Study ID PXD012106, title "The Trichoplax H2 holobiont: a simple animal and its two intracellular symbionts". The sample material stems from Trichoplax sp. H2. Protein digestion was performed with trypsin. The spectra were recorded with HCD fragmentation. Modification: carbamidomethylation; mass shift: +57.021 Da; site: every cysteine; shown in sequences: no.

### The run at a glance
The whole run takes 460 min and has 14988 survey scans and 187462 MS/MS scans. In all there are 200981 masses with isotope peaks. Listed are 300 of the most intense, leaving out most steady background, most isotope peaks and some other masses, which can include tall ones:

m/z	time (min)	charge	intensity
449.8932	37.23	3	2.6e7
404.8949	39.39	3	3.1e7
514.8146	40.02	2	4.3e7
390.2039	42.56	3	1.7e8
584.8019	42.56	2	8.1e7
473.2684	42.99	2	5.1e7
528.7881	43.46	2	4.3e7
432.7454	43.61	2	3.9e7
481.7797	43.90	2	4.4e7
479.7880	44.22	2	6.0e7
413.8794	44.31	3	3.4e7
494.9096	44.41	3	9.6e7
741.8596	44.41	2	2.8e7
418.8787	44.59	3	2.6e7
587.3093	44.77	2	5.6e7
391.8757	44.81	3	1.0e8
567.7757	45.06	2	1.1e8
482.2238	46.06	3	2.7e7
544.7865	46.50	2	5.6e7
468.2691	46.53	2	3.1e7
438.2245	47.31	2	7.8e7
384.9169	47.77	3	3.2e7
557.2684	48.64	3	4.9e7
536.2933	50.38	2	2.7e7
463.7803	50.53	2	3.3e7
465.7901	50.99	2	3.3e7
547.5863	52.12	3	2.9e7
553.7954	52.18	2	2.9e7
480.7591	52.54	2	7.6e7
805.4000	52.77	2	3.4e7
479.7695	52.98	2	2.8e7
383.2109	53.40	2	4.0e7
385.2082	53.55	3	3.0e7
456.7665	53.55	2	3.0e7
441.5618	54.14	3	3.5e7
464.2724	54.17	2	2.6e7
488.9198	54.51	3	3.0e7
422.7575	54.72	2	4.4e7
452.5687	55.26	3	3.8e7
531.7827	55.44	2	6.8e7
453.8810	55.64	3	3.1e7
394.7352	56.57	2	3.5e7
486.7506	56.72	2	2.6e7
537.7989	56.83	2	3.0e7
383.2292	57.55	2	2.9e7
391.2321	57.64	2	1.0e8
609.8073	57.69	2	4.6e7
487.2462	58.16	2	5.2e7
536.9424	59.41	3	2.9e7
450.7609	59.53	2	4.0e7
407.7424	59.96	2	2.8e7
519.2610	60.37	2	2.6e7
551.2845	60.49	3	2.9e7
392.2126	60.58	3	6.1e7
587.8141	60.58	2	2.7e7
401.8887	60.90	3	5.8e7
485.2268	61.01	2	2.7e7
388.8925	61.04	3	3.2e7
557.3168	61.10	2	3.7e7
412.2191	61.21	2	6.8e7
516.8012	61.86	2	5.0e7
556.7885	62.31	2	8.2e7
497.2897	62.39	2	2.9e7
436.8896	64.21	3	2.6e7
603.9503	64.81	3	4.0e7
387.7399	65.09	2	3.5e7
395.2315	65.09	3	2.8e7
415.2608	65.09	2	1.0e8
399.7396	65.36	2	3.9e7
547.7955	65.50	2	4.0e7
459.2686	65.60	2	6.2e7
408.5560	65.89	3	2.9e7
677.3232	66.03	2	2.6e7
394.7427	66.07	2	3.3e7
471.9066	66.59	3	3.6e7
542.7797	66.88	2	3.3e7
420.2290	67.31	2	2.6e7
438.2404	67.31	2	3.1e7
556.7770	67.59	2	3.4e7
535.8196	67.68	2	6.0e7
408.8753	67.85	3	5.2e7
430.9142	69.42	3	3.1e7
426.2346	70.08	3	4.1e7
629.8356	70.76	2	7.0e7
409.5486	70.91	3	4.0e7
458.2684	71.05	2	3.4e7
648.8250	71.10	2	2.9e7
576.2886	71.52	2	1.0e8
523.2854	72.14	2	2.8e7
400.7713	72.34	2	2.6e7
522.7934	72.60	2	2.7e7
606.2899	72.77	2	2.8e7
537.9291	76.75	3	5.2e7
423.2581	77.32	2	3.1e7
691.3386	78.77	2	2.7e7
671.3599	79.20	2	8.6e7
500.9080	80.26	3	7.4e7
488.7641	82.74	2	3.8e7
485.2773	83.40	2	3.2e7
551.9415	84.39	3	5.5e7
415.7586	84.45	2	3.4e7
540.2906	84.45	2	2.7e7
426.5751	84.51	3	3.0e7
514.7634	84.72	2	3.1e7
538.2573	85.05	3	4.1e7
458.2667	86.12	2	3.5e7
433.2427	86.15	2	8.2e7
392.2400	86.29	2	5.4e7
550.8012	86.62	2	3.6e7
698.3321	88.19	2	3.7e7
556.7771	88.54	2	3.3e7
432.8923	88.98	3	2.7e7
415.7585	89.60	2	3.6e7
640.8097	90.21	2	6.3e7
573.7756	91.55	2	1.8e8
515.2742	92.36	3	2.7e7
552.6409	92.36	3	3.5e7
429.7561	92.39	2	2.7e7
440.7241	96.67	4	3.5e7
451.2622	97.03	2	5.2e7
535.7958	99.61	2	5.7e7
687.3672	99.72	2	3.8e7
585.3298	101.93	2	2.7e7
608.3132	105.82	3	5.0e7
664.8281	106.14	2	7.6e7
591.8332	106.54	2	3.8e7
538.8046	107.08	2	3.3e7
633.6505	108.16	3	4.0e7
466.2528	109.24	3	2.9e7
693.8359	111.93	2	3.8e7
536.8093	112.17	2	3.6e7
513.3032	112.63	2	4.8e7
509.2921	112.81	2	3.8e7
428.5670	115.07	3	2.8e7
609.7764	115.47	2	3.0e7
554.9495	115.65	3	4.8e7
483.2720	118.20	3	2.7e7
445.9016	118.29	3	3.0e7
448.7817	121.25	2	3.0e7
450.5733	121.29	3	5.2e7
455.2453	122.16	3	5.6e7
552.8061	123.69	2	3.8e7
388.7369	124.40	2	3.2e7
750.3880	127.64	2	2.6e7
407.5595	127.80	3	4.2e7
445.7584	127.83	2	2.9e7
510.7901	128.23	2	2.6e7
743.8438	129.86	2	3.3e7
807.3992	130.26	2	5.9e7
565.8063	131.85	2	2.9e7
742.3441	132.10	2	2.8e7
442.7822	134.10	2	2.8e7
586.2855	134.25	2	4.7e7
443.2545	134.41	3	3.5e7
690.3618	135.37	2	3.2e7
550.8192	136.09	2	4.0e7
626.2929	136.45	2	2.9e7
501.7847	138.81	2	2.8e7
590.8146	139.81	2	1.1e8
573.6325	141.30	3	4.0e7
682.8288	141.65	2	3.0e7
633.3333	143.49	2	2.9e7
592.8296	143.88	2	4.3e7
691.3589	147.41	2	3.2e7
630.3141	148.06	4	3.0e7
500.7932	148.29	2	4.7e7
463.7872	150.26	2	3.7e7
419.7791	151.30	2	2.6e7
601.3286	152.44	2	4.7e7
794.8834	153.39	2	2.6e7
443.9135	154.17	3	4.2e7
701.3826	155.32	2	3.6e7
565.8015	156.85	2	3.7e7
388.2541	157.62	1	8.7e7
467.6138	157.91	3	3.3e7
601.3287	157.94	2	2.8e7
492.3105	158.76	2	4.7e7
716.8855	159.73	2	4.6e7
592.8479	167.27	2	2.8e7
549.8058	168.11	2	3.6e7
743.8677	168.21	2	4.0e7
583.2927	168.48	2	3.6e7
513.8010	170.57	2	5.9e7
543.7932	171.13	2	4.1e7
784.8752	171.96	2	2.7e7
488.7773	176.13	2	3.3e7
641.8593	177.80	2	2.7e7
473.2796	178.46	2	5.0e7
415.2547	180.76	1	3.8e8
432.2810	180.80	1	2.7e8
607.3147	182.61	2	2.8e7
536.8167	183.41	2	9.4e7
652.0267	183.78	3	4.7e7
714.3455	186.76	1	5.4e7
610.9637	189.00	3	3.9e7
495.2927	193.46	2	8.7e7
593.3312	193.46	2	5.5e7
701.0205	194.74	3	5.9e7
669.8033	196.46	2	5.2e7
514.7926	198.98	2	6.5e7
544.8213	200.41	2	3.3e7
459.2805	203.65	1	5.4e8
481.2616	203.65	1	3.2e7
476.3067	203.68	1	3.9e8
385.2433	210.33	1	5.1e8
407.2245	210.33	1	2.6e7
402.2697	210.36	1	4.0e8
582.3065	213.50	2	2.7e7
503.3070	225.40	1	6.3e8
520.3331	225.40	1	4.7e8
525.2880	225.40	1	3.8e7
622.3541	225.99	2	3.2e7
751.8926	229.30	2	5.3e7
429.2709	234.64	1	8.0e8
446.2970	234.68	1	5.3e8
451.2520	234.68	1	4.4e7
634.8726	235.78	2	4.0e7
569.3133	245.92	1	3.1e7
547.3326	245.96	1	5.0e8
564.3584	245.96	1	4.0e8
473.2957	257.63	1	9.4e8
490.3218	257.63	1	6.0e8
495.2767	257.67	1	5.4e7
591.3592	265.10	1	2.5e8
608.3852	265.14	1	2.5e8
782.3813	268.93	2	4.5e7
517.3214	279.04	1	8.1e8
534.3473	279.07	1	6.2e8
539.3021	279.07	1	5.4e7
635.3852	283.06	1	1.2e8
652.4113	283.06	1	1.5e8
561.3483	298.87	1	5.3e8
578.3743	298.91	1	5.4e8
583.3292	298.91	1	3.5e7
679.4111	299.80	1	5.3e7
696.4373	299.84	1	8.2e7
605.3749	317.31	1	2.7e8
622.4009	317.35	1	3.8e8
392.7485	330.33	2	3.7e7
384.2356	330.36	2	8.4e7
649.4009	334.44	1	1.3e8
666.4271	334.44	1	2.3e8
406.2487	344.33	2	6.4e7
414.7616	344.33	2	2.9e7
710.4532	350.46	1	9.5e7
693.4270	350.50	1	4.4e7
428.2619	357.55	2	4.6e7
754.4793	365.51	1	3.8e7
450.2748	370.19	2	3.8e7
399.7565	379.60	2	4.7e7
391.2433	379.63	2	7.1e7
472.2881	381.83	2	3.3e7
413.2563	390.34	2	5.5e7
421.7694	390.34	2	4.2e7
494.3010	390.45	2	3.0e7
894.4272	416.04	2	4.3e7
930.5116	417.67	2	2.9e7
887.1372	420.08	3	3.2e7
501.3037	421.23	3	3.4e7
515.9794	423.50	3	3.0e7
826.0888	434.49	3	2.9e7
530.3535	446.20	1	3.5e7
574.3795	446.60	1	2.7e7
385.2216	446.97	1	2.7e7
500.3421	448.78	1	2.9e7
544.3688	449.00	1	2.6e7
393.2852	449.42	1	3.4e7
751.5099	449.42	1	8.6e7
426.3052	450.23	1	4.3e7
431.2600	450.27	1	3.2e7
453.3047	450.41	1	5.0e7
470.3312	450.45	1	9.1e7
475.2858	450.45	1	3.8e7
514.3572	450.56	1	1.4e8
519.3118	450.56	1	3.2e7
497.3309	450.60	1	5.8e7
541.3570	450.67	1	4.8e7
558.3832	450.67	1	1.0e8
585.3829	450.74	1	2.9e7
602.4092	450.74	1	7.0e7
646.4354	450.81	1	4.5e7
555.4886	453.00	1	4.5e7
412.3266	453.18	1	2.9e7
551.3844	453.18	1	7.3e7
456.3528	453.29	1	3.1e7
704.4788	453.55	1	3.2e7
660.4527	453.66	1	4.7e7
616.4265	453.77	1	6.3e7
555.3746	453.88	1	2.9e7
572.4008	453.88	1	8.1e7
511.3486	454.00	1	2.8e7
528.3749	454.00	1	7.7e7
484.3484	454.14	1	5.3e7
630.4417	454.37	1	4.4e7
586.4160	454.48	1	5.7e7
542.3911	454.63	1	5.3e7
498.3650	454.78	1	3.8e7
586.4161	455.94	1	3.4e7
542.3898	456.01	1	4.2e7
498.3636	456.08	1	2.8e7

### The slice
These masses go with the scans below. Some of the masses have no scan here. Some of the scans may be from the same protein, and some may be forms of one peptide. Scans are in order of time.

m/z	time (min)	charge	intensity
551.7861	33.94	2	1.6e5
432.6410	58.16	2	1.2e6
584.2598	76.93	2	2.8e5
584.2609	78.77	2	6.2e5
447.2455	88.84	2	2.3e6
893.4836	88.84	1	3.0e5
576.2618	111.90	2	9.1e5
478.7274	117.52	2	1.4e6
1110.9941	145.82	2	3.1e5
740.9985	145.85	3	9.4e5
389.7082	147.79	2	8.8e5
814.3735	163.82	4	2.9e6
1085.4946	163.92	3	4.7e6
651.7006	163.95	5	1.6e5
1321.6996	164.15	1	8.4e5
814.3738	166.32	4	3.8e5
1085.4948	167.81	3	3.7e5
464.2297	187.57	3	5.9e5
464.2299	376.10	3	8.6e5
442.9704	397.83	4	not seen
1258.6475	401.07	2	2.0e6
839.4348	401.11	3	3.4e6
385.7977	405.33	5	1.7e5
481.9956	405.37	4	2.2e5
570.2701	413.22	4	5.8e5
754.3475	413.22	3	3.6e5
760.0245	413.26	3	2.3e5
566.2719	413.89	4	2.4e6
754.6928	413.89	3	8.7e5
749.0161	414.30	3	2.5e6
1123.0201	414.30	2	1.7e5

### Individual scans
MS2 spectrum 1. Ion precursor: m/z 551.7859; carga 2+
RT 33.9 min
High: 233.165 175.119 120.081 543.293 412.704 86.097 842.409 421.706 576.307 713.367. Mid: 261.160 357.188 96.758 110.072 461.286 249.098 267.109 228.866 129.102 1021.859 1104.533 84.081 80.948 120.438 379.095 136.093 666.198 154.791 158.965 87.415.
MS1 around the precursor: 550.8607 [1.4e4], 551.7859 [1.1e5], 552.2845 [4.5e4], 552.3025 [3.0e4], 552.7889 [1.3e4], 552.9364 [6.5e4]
Leading candidate: FIEHDASKR (0.99)
Protein: Calpain-3 (TRIADDRAFT_63582, B3RJS5, Trichoplax adhaerens)
Peaks accounted for:
175.119,y1
461.286,y4
576.307,y5
713.367,y6
357.188,y6++
842.409,y7
421.706,y7++
261.160,b2
412.704,y7-H2O++
233.165,a2
249.098,internal-EH-H2O
267.109,internal-EH
84.081,immonium K-NH3
86.097,immonium L/I
110.072,immonium H
120.081,immonium F

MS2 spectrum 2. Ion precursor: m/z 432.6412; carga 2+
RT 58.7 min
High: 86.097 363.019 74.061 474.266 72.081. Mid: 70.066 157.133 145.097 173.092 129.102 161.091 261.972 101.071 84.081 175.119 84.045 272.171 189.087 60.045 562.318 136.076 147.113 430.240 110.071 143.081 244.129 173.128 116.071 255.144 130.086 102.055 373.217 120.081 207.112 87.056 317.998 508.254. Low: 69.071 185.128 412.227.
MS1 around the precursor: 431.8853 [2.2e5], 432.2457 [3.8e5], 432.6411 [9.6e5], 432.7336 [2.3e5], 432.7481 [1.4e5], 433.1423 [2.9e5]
Leading candidate: no peptide assigned

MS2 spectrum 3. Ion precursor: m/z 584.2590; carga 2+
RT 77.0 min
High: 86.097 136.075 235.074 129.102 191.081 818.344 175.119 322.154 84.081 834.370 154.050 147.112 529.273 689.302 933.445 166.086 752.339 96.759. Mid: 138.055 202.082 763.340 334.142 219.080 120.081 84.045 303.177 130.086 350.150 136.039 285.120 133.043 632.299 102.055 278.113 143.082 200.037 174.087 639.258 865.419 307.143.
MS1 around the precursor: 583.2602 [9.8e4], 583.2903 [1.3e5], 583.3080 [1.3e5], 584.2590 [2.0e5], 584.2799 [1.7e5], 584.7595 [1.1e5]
Leading candidate: SM(+15.99)VAMVDQDR (0.99)
Protein: Calpain-3 (TRIADDRAFT_63582, B3RJS5, Trichoplax adhaerens)
Peaks accounted for:
175.119,y1
632.299,y5
763.340,y6
834.370,y7
933.445,y8
235.074,b2
334.142,b3
84.045,immonium Q-NH3

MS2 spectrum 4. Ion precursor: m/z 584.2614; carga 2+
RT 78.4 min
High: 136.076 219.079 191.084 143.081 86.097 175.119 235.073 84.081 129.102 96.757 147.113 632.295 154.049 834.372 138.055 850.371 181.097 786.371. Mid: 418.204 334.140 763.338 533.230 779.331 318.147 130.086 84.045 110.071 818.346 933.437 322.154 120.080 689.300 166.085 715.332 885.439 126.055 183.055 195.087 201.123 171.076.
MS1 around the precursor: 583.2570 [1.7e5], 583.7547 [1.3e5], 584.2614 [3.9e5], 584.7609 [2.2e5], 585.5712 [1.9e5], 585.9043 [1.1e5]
The same precursor as scan 3. Shared peaks include that scan's b2, b3, y1, y5, y6, y7 and y8.
Leading candidate: SM(+15.99)VAMVDQDR (0.80); SMVAM(+15.99)VDQDR (0.20)
The doubt is over which residue is modified.
Protein: Calpain-3 (TRIADDRAFT_63582, B3RJS5, Trichoplax adhaerens)
Peaks accounted for (first sequence):
175.119,y1
418.204,y3
533.230,y4
632.295,y5
763.338,y6
834.372,y7
933.437,y8
235.073,b2
334.140,b3
171.076,b2-CH4SO
318.147,internal-M(+15.99)VA
84.045,immonium Q-NH3

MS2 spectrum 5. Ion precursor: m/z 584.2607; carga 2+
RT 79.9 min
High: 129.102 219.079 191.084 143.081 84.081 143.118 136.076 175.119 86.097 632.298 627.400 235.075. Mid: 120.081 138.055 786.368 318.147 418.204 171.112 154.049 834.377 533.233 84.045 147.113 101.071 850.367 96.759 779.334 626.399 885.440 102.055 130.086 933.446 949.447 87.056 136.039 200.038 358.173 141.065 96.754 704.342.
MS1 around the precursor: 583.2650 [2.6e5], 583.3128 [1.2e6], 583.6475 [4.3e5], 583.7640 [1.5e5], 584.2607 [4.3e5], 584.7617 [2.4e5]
Leading candidate: SMVAM(+15.99)VDQDR (0.99)
Protein: Calpain-3 (TRIADDRAFT_63582, B3RJS5, Trichoplax adhaerens)
Peaks accounted for:
175.119,y1
418.204,y3
533.233,y4
632.298,y5
779.334,y6
850.367,y7
949.447,y8
219.079,b2
318.147,b3
786.368,y7-CH4SO
885.440,y8-CH4SO
191.084,a2
84.045,immonium Q-NH3
101.071,immonium Q

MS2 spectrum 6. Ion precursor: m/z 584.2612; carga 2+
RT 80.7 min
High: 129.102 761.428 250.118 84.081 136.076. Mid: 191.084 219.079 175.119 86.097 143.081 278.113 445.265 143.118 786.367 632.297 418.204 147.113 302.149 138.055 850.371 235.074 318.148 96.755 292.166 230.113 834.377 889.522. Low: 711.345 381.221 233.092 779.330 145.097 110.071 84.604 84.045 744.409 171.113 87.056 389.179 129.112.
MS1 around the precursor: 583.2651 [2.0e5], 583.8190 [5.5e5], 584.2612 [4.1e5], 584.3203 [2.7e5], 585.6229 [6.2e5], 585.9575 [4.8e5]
The same precursor as scan 5. Recurring here: that scan's b2, b3, y1, y3, y5, y6 and y7.
Leading candidate: SMVAM(+15.99)VDQDR (0.99)
Protein: Calpain-3 (TRIADDRAFT_63582, B3RJS5, Trichoplax adhaerens)
Peaks accounted for:
175.119,y1
418.204,y3
632.297,y5
779.330,y6
850.371,y7
219.079,b2
318.148,b3
191.084,a2
84.045,immonium Q-NH3
129.112,immonium R

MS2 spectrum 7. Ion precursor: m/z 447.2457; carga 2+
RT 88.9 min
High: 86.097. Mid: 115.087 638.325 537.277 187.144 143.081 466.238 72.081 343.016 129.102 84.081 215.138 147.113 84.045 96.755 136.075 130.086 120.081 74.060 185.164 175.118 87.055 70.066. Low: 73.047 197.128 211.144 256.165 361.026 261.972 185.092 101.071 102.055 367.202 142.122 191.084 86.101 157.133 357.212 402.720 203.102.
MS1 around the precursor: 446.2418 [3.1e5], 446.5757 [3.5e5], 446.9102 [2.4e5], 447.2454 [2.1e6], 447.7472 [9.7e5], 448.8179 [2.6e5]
Leading candidate: AALTASGFR (0.99)
Protein: Calpain-3 (TRIADDRAFT_63582, B3RJS5, Trichoplax adhaerens)
Peaks accounted for:
175.118,y1
466.238,y4
537.277,y5
638.325,y6
143.081,b2
256.165,b3
357.212,b4
367.202,y7-H2O++
402.720,y8-H2O++
115.087,a2
187.144,internal-LT-CO
197.128,internal-LT-H2O
215.138,internal-LT
74.060,immonium T
86.097,immonium L/I
120.081,immonium F

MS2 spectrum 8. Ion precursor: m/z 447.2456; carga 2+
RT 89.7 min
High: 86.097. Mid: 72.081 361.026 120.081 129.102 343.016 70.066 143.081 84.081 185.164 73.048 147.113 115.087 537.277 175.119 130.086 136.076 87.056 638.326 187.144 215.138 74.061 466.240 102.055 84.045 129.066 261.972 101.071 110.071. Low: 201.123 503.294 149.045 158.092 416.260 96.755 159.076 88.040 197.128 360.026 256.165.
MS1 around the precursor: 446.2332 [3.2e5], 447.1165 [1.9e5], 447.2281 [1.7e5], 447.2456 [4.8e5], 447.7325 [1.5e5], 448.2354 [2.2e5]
Same precursor as scan 7. Recurring here: scan 7's b2, b3, y1, y4, y5 and y6.
Leading candidate: AALTASGFR (0.99)
Protein: Calpain-3 (TRIADDRAFT_63582, B3RJS5, Trichoplax adhaerens)
Peaks accounted for:
175.119,y1
466.240,y4
537.277,y5
638.326,y6
143.081,b2
256.165,b3
158.092,y1-NH3
115.087,a2
159.076,internal-AS
187.144,internal-LT-CO
197.128,internal-LT-H2O
215.138,internal-LT
74.061,immonium T
86.097,immonium L/I
120.081,immonium F

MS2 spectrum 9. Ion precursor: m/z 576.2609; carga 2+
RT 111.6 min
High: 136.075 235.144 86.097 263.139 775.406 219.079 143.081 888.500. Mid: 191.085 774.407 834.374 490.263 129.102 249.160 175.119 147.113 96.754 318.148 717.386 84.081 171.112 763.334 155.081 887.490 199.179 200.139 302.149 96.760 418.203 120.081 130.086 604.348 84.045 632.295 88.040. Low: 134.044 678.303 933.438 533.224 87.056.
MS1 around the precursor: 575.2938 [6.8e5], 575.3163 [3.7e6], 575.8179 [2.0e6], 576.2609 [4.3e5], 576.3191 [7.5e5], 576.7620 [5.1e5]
Relative to scan 3, this peptide measures about 16.00 Da lighter. Shared peaks include scan 3's y1, y5, y6, y7 and y8. Shifted by that mass: scan 3's b2 to 219.079, b3 to 318.148.
Leading candidate: SMVAMVDQDR (0.99)
Protein: Calpain-3 (TRIADDRAFT_63582, B3RJS5, Trichoplax adhaerens)
Peaks accounted for:
175.119,y1
418.203,y3
533.224,y4
632.295,y5
763.334,y6
834.374,y7
933.438,y8
219.079,b2
318.148,b3
191.085,a2
84.045,immonium Q-NH3
88.040,immonium D
Further peaks fit a co-eluting peptide: VYIGNLGSGAAK (2+, m/z 575.32): y1 147.113, b2 263.139, y6 490.263, b7 717.386, y9 774.407, y10 887.490

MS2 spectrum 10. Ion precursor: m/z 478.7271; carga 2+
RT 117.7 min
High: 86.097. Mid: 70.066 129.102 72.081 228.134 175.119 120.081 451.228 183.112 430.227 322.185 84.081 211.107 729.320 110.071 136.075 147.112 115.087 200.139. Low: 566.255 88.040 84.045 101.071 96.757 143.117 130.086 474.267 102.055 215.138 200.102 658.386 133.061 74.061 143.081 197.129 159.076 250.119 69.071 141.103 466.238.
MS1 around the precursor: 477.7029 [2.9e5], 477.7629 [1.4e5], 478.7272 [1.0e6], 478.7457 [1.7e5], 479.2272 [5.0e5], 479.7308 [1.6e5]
Leading candidate: LNYDEFR (0.99)
Protein: Calpain-3 (TRIADDRAFT_63582, B3RJS5, Trichoplax adhaerens)
Peaks accounted for:
175.119,y1
322.185,y2
451.228,y3
566.255,y4
729.320,y5
228.134,b2
211.107,b2-NH3
200.139,a2
84.045,immonium E-H2O
86.097,immonium L/I
88.040,immonium D
102.055,immonium E
120.081,immonium F
136.075,immonium Y

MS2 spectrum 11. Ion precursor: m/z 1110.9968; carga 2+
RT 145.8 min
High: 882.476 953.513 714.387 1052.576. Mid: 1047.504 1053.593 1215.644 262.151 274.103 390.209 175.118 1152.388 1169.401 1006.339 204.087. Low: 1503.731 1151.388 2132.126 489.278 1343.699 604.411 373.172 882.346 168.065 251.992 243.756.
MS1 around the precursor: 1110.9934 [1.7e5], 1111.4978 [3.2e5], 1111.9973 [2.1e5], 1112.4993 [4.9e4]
Leading candidate: SGEVDDDCQYVAPAPQVQSR (0.99)
Protein: Calpain-3 (TRIADDRAFT_63582, B3RJS5, Trichoplax adhaerens)
Peaks accounted for:
175.118,y1
262.151,y2
390.209,y3
489.278,y4
714.387,y6
882.476,y8
953.513,y9
1052.576,y10
1215.644,y11
1343.699,y12
1503.731,y13
274.103,b3
373.172,b4
1006.339,b9
1169.401,b10
1151.388,b10-H2O
1152.388,b10-H2O iso1

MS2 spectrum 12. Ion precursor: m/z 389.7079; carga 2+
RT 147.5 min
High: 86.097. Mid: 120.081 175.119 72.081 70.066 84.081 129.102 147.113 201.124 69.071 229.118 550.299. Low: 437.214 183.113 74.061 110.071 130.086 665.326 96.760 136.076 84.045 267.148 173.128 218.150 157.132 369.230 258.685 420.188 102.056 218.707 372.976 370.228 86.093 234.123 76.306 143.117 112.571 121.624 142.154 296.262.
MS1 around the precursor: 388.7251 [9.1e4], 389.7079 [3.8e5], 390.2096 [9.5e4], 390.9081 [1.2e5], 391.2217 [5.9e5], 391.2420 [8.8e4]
Leading candidate: LDANFAK (0.65); other (0.35)
Protein: non-specific serine/threonine protein kinase (TRIADDRAFT_51839, B3RL12, Trichoplax adhaerens), if the peptide is right
Peaks accounted for:
147.113,y1
218.150,y2
550.299,y5
665.326,y6
229.118,b2
129.102,y1-H2O
130.086,y1-NH3
201.124,a2
84.081,immonium K-NH3
86.097,immonium L/I
120.081,immonium F

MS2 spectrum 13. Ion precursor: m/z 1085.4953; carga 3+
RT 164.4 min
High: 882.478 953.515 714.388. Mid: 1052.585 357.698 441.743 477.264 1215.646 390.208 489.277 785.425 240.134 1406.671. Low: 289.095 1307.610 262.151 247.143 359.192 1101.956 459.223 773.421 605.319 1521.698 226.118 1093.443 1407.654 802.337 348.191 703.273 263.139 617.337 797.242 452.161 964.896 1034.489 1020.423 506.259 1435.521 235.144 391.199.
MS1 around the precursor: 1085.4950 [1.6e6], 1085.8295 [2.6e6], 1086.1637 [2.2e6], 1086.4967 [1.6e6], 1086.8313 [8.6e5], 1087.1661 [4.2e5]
Compared with scan 11, this peptide measures about 1033.49 Da heavier. The peaks in common include that scan's y2, y3, y4, y6, y8, y9, y10 and y11. Shifted by that mass: scan 11's b4 to 1406.671 (b13 here).
Leading candidate: VFTEKPATCSGEVDDDCQYVAPAPQVQSR (0.99)
Protein: Calpain-3 (TRIADDRAFT_63582, B3RJS5, Trichoplax adhaerens)
Peaks accounted for:
262.151,y2
390.208,y3
489.277,y4
617.337,y5
714.388,y6
357.698,y6++
785.425,y7
882.478,y8
441.743,y8++
953.515,y9
477.264,y9++
1052.585,y10
1215.646,y11
247.143,b2
348.191,b3
773.421,b7
1034.489,b9
1406.671,b13
1521.698,b14
1020.423,b18++
1101.956,b19++
459.223,b4-H2O
1093.443,b19-NH3++
226.118,internal-PQ
235.144,internal-YV-CO
240.134,internal-APA
263.139,internal-YV
289.095,internal-CQ
359.192,internal-TEK
391.199,internal-QYV
452.161,internal-CQY
506.259,internal-FTEK

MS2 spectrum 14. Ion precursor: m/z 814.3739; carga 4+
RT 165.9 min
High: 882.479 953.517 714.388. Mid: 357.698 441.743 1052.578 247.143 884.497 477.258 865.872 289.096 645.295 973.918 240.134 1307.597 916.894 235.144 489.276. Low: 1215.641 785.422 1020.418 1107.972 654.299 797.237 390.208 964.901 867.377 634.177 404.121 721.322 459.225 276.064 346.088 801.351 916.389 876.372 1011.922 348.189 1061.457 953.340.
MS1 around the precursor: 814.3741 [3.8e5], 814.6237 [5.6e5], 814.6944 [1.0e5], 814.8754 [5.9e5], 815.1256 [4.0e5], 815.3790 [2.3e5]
The same neutral mass as scan 13, at another charge, but 2 min later. Shared peaks include that scan's y6++, y7, y8, y8++, y9, y9++, y10 and y11.
Leading candidate: VFTEKPATCSGEVDDDCQYVAPAPQVQSR (0.90)
Protein: Calpain-3 (TRIADDRAFT_63582, B3RJS5, Trichoplax adhaerens)
Peaks accounted for:
390.208,y3
489.276,y4
714.388,y6
357.698,y6++
785.422,y7
882.479,y8
441.743,y8++
953.517,y9
477.258,y9++
1052.578,y10
1215.641,y11
247.143,b2
348.189,b3
1307.597,b12
654.299,b12++
876.372,b16++
1020.418,b18++
916.389,y16-NH3++
459.225,b4-H2O
645.295,b12-H2O++
867.377,b16-H2O++
240.134,internal-APA
276.064,internal-DC
289.096,internal-CQ
346.088,internal-DDD
404.121,internal-DCQ

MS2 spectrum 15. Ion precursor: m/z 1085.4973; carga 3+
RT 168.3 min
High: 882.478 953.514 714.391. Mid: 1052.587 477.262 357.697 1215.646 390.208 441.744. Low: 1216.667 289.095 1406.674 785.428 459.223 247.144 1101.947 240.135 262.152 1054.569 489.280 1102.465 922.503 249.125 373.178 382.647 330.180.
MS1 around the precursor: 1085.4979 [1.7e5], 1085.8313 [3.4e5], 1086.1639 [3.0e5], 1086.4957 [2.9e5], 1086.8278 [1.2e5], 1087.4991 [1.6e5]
Same neutral mass as scan 14, in a different charge state, but 2 min later. The peaks in common include scan 14's y6++, y7, y8, y8++, y9, y9++, y10 and y11.
Leading candidate: VFTEKPATCSGEVDDDCQYVAPAPQVQSR (0.90)
Protein: Calpain-3 (TRIADDRAFT_63582, B3RJS5, Trichoplax adhaerens)
Peaks accounted for:
262.152,y2
390.208,y3
489.280,y4
714.391,y6
357.697,y6++
785.428,y7
882.478,y8
441.744,y8++
953.514,y9
477.262,y9++
1052.587,y10
1215.646,y11
247.144,b2
1406.674,b13
1101.947,b19++
373.178,y3-NH3
330.180,b3-H2O
459.223,b4-H2O
240.135,internal-APA
249.125,internal-FT
289.095,internal-CQ

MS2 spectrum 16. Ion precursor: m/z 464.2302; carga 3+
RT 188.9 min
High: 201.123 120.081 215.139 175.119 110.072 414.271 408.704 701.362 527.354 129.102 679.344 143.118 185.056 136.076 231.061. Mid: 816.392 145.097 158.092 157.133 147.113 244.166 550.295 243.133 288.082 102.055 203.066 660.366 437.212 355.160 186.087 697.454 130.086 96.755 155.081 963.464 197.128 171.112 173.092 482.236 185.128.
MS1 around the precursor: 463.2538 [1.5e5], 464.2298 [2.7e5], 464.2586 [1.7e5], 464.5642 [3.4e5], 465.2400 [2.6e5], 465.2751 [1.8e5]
Leading candidate: LENAFHEIFDR (0.99)
Protein: Calpain-3 (TRIADDRAFT_63582, B3RJS5, Trichoplax adhaerens)
Peaks accounted for:
175.119,y1
437.212,y3
550.295,y4
679.344,y5
816.392,y6
408.704,y6++
963.464,y7
482.236,y7++
243.133,b2
158.092,y1-NH3
215.139,a2
186.087,internal-NA
102.055,immonium E
110.072,immonium H
120.081,immonium F

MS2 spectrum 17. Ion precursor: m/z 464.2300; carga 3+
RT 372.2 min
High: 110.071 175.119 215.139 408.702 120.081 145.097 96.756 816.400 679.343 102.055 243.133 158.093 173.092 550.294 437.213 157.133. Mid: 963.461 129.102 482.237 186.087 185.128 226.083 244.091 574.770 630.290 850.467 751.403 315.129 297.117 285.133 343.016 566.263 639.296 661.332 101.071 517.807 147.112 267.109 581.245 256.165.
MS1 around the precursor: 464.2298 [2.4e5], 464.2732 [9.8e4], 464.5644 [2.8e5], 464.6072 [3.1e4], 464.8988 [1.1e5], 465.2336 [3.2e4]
Same precursor as scan 16, but 183 min later. Recurring here: scan 16's y1, y3, y4, y5, y6, y6++, y7 and y7++.
Leading candidate: LENAFHEIFDR (0.99)
Protein: Calpain-3 (TRIADDRAFT_63582, B3RJS5, Trichoplax adhaerens)
Peaks accounted for:
175.119,y1
437.213,y3
550.294,y4
679.343,y5
816.400,y6
408.702,y6++
963.461,y7
482.237,y7++
574.770,y9++
639.296,y10++
243.133,b2
158.093,y1-NH3
661.332,y5-H2O
566.263,y9-NH3++
630.290,y10-H2O++
215.139,a2
186.087,internal-NA
226.083,internal-EN-H2O
244.091,internal-EN
267.109,internal-HE
285.133,internal-FH
297.117,internal-ENA-H2O
315.129,internal-ENA
102.055,immonium E
110.071,immonium H
120.081,immonium F

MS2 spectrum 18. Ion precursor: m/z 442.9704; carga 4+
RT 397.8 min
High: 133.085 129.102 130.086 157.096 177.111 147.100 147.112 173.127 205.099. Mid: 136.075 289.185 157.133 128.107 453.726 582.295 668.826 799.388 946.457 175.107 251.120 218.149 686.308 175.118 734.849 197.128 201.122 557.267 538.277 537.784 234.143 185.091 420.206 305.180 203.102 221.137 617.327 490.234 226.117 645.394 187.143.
Leading candidate: VTTMFDKFIEHDASK (0.99)
Protein: Calpain-3 (TRIADDRAFT_63582, B3RJS5, Trichoplax adhaerens)
Peaks accounted for:
147.112,y1
234.143,y2
305.180,y3
420.206,y4
557.267,y5
686.308,y6
799.388,y7
946.457,y8
537.784,y9++
668.826,y11++
201.122,b2
129.102,y1-H2O
130.086,y1-NH3
173.127,a2

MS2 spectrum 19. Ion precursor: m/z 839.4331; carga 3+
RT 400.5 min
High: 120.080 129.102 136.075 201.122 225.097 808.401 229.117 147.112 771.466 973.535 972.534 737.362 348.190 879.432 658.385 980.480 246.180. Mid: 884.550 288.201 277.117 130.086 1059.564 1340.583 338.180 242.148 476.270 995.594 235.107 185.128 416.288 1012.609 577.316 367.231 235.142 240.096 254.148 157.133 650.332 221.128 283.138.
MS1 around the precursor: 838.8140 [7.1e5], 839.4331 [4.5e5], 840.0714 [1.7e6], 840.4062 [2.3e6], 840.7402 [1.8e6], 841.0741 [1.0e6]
Leading candidate: VAGTDEEVDAFELQQILNQGLVK (0.90)
Protein: Calpain-3 (TRIADDRAFT_63582, B3RJS5, Trichoplax adhaerens)
Peaks accounted for:
147.112,y1
246.180,y2
416.288,y4
658.385,y6
771.466,y7
884.550,y8
1012.609,y9
129.102,y1-H2O
130.086,y1-NH3
120.080,immonium F
Further peaks fit a co-eluting peptide: LAYVALDFEQEMQTAASSSSLEK (3+, m/z 840.07): b2 185.128, b3 348.190, y4 476.270, y6 650.332, y7 737.362, y8 808.401, y9 879.432, y10 980.480

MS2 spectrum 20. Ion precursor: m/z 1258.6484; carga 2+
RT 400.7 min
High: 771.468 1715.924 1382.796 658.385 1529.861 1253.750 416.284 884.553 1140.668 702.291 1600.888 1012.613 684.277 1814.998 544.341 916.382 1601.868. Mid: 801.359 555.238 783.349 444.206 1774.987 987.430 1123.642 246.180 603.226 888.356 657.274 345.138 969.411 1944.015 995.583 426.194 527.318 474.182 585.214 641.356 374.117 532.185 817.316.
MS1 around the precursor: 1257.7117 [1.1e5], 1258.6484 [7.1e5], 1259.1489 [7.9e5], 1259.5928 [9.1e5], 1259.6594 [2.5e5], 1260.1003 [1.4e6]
Same neutral mass as scan 19, in a different charge state and at about the same time. Recurring here: that scan's y2, y4, y6, y7, y8 and y9.
Leading candidate: VAGTDEEVDAFELQQILNQGLVK (0.99)
Protein: Calpain-3 (TRIADDRAFT_63582, B3RJS5, Trichoplax adhaerens)
Peaks accounted for:
246.180,y2
416.284,y4
544.341,y5
658.385,y6
771.468,y7
884.553,y8
1012.613,y9
1140.668,y10
1253.750,y11
1382.796,y12
1529.861,y13
1600.888,y14
1715.924,y15
1814.998,y16
444.206,b5
702.291,b7
801.359,b8
916.382,b9
987.430,b10
527.318,y5-NH3
641.356,y6-NH3
995.583,y9-NH3
1123.642,y10-NH3
426.194,b5-H2O
555.238,b6-H2O
684.277,b7-H2O
783.349,b8-H2O
969.411,b10-H2O
345.138,internal-AGTD
374.117,internal-DEE

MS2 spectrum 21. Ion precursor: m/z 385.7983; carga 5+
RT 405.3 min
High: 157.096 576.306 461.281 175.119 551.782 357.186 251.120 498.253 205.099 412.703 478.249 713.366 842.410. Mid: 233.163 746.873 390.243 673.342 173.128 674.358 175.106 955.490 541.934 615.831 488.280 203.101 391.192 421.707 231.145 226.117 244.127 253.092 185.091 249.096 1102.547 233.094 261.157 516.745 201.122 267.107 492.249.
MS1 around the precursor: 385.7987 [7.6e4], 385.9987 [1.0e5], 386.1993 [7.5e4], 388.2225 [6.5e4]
Relative to scan 18, this peptide measures about 156.10 Da heavier. Shared peaks include that scan's b2. Moved by the same mass: scan 18's y2 to 390.243 (y3 here), y3 to 461.281 (y4 here), y4 to 576.306 (y5 here), y5 to 713.366 (y6 here), y6 to 842.410 (y7 here).
Leading candidate: VTTMFDKFIEHDASKR (0.99)
Protein: Calpain-3 (TRIADDRAFT_63582, B3RJS5, Trichoplax adhaerens)
Peaks accounted for:
175.119,y1
390.243,y3
461.281,y4
231.145,y4++
576.306,y5
713.366,y6
357.186,y6++
842.410,y7
421.707,y7++
955.490,y8
478.249,y8++
1102.547,y9
551.782,y9++
615.831,y10++
673.342,y11++
746.873,y12++
498.253,y12+++
541.934,y13+++
201.122,b2
412.703,y7-H2O++
173.128,a2
175.106,internal-TT-CO
185.091,internal-TT-H2O
203.101,internal-TT
205.099,internal-TM-CO
233.094,internal-TM
233.163,internal-FI-CO
244.127,internal-DK
249.096,internal-EH-H2O
253.092,internal-HD
261.157,internal-FI
267.107,internal-EH
391.192,internal-FDK

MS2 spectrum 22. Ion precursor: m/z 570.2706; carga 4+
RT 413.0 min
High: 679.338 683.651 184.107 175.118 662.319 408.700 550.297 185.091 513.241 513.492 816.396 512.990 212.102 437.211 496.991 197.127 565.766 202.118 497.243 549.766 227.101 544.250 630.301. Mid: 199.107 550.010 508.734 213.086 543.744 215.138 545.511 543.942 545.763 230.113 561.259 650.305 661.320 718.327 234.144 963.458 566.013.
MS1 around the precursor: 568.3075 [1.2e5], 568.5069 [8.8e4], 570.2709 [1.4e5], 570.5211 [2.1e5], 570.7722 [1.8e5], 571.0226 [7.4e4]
Against scan 16, the neutral mass is about 887.38 Da heavier. The peaks in common include scan 16's y1, y3, y4, y5, y6, y6++ and y7.
Leading candidate: QTPEEM(+15.99)RLENAFHEIFDR (0.90)
Protein: Calpain-3 (TRIADDRAFT_63582, B3RJS5, Trichoplax adhaerens)
Peaks accounted for:
175.118,y1
437.211,y3
550.297,y4
679.338,y5
816.396,y6
408.700,y6++
963.458,y7
683.651,y16+++
512.990,y16++++
230.113,b2
565.766,b9++
661.320,y5-H2O
662.319,y5-NH3
212.102,b2-H2O
213.086,b2-NH3
202.118,a2
566.013,parent-NH3++++
199.107,internal-TP
227.101,internal-PE
513.241,y16++++ iso1
513.492,y16++++ iso2

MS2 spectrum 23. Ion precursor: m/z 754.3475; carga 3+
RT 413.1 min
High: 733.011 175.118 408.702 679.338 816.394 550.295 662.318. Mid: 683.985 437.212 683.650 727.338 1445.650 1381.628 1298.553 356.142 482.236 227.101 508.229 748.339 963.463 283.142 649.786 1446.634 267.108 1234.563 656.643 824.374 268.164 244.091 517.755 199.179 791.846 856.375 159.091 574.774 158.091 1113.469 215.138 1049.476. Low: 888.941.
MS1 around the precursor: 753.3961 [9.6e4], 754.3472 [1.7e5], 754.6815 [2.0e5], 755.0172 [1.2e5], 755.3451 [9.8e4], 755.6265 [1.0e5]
Compared with scan 22, the neutral mass is about 17.03 Da lighter. Shared peaks include that scan's y1, y3, y4, y5, y6, y6++, y7 and y16+++.
Leading candidate: (-17.03)-QTPEEM(+15.99)RLENAFHEIFDR (0.90)
Protein: Calpain-3 (TRIADDRAFT_63582, B3RJS5, Trichoplax adhaerens)
Peaks accounted for:
175.118,y1
437.212,y3
550.295,y4
679.338,y5
816.394,y6
408.702,y6++
963.463,y7
482.236,y7++
517.755,y8++
574.774,y9++
683.650,y16+++
1298.553,b11
649.786,b11++
791.846,b13++
856.375,b14++
158.091,y1-NH3
662.318,y5-NH3
1234.563,b11-CH4SO
1381.628,b12-CH4SO
733.011,parent-CH4SO+++
748.339,parent-H2O+++
227.101,internal-PE
244.091,internal-EN
267.108,internal-HE
356.142,internal-PEE
683.985,y16+++ iso1

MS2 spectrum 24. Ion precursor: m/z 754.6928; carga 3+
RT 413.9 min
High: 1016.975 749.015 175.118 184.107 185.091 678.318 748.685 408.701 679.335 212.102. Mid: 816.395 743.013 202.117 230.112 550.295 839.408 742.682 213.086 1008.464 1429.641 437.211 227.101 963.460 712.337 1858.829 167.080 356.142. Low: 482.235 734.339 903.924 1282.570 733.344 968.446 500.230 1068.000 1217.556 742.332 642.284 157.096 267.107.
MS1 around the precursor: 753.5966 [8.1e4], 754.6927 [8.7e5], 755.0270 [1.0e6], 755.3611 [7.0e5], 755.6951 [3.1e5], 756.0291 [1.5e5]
Compared with scan 22, the neutral mass is about 16.00 Da lighter. The peaks in common include scan 22's b2, y1, y3, y4, y5, y6, y6++ and y7. Moved by the same mass, divided by the ion's charge: that scan's y16+++ to 678.318.
Leading candidate: QTPEEMRLENAFHEIFDR (0.99)
Protein: Calpain-3 (TRIADDRAFT_63582, B3RJS5, Trichoplax adhaerens)
Peaks accounted for:
175.118,y1
437.211,y3
550.295,y4
679.335,y5
816.395,y6
408.701,y6++
963.460,y7
482.235,y7++
839.408,y13++
903.924,y14++
968.446,y15++
1016.975,y16++
678.318,y16+++
230.112,b2
1008.464,y16-NH3++
212.102,b2-H2O
213.086,b2-NH3
1282.570,b11-NH3
1429.641,b12-NH3
202.117,a2
748.685,parent-H2O+++
749.015,parent-NH3+++
227.101,internal-PE
267.107,internal-HE
356.142,internal-PEE

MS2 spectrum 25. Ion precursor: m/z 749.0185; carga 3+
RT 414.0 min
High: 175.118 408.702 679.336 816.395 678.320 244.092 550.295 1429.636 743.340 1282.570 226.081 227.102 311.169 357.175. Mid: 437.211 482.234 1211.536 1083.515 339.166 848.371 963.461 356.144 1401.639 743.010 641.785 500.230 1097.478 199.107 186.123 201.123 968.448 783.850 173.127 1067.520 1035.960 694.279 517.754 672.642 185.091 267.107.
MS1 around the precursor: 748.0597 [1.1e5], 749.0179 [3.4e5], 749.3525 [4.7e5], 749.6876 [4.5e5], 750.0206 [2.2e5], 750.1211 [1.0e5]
Against scan 23, the neutral mass is about 15.99 Da lighter. Shared peaks include scan 23's y3, y4, y5, y6, y6++, y7, y7++ and y8++. Shifted by that mass, divided by the ion's charge: scan 23's b11 to 1282.570, b11++ to 641.785, b13++ to 783.850, b14++ to 848.371, y16+++ to 678.320.
Leading candidate: (-17.03)-QTPEEMRLENAFHEIFDR (0.99)
Protein: Calpain-3 (TRIADDRAFT_63582, B3RJS5, Trichoplax adhaerens)
Peaks accounted for:
175.118,y1
437.211,y3
550.295,y4
679.336,y5
816.395,y6
408.702,y6++
963.461,y7
482.234,y7++
517.754,y8++
678.320,y16+++
968.448,b8
1097.478,b9
1211.536,b10
1282.570,b11
641.785,b11++
1429.636,b12
783.850,b13++
848.371,b14++
1035.960,b17++
185.091,a2
1401.639,a12
743.010,parent-H2O+++
743.340,parent-NH3+++
199.107,internal-TP
226.081,internal-EN-H2O
227.102,internal-PE
244.092,internal-EN
267.107,internal-HE
339.166,internal-LEN-H2O
356.144,internal-PEE
357.175,internal-LEN

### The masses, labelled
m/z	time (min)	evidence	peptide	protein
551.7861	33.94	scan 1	FIEHDASKR	Calpain-3 (B3RJS5)
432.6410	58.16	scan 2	no label	-
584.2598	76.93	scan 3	SM(+15.99)VAMVDQDR	Calpain-3 (B3RJS5)
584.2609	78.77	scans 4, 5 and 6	SMVAM(+15.99)VDQDR	Calpain-3 (B3RJS5)
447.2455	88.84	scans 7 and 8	AALTASGFR	Calpain-3 (B3RJS5)
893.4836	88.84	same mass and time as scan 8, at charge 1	AALTASGFR	Calpain-3 (B3RJS5)
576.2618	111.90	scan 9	SMVAMVDQDR	Calpain-3 (B3RJS5)
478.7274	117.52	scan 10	LNYDEFR	Calpain-3 (B3RJS5)
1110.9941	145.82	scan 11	SGEVDDDCQYVAPAPQVQSR	Calpain-3 (B3RJS5)
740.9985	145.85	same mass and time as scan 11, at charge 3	SGEVDDDCQYVAPAPQVQSR	Calpain-3 (B3RJS5)
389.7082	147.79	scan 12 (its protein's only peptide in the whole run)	LDANFAK (uncertain)	non-specific serine/threonine protein kinase (B3RL12), if the peptide is right (rests on one peptide)
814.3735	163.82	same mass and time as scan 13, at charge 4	VFTEKPATCSGEVDDDCQYVAPAPQVQSR	Calpain-3 (B3RJS5)
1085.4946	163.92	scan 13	VFTEKPATCSGEVDDDCQYVAPAPQVQSR	Calpain-3 (B3RJS5)
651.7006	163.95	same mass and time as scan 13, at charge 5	VFTEKPATCSGEVDDDCQYVAPAPQVQSR	Calpain-3 (B3RJS5)
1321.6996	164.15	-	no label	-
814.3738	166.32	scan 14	VFTEKPATCSGEVDDDCQYVAPAPQVQSR	Calpain-3 (B3RJS5)
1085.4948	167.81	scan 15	VFTEKPATCSGEVDDDCQYVAPAPQVQSR	Calpain-3 (B3RJS5)
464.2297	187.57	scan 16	LENAFHEIFDR	Calpain-3 (B3RJS5)
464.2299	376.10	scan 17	LENAFHEIFDR	Calpain-3 (B3RJS5)
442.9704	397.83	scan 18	VTTMFDKFIEHDASK	Calpain-3 (B3RJS5)
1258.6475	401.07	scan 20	VAGTDEEVDAFELQQILNQGLVK	Calpain-3 (B3RJS5)
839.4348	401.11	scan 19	VAGTDEEVDAFELQQILNQGLVK	Calpain-3 (B3RJS5)
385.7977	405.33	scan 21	VTTMFDKFIEHDASKR	Calpain-3 (B3RJS5)
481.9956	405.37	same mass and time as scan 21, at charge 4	VTTMFDKFIEHDASKR	Calpain-3 (B3RJS5)
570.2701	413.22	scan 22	QTPEEM(+15.99)RLENAFHEIFDR	Calpain-3 (B3RJS5)
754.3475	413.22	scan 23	(-17.03)-QTPEEM(+15.99)RLENAFHEIFDR	Calpain-3 (B3RJS5)
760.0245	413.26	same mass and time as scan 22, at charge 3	QTPEEM(+15.99)RLENAFHEIFDR	Calpain-3 (B3RJS5)
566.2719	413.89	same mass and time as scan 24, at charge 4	QTPEEMRLENAFHEIFDR	Calpain-3 (B3RJS5)
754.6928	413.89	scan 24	QTPEEMRLENAFHEIFDR	Calpain-3 (B3RJS5)
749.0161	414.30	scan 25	(-17.03)-QTPEEMRLENAFHEIFDR	Calpain-3 (B3RJS5)
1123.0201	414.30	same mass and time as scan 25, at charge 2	(-17.03)-QTPEEMRLENAFHEIFDR	Calpain-3 (B3RJS5)

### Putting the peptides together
- Scans 1, 3, 4, 5, 6, 7, 8, 9, 10, 11, 13, 14, 15, 16, 17, 18, 19, 20, 21, 22, 23, 24 and 25: 11 peptides of Calpain-3 (TRIADDRAFT_63582, B3RJS5, Trichoplax adhaerens). These scans cover residues 476-545, 561-570, 574-580, 611-619 and 651-666 of its 692 residues.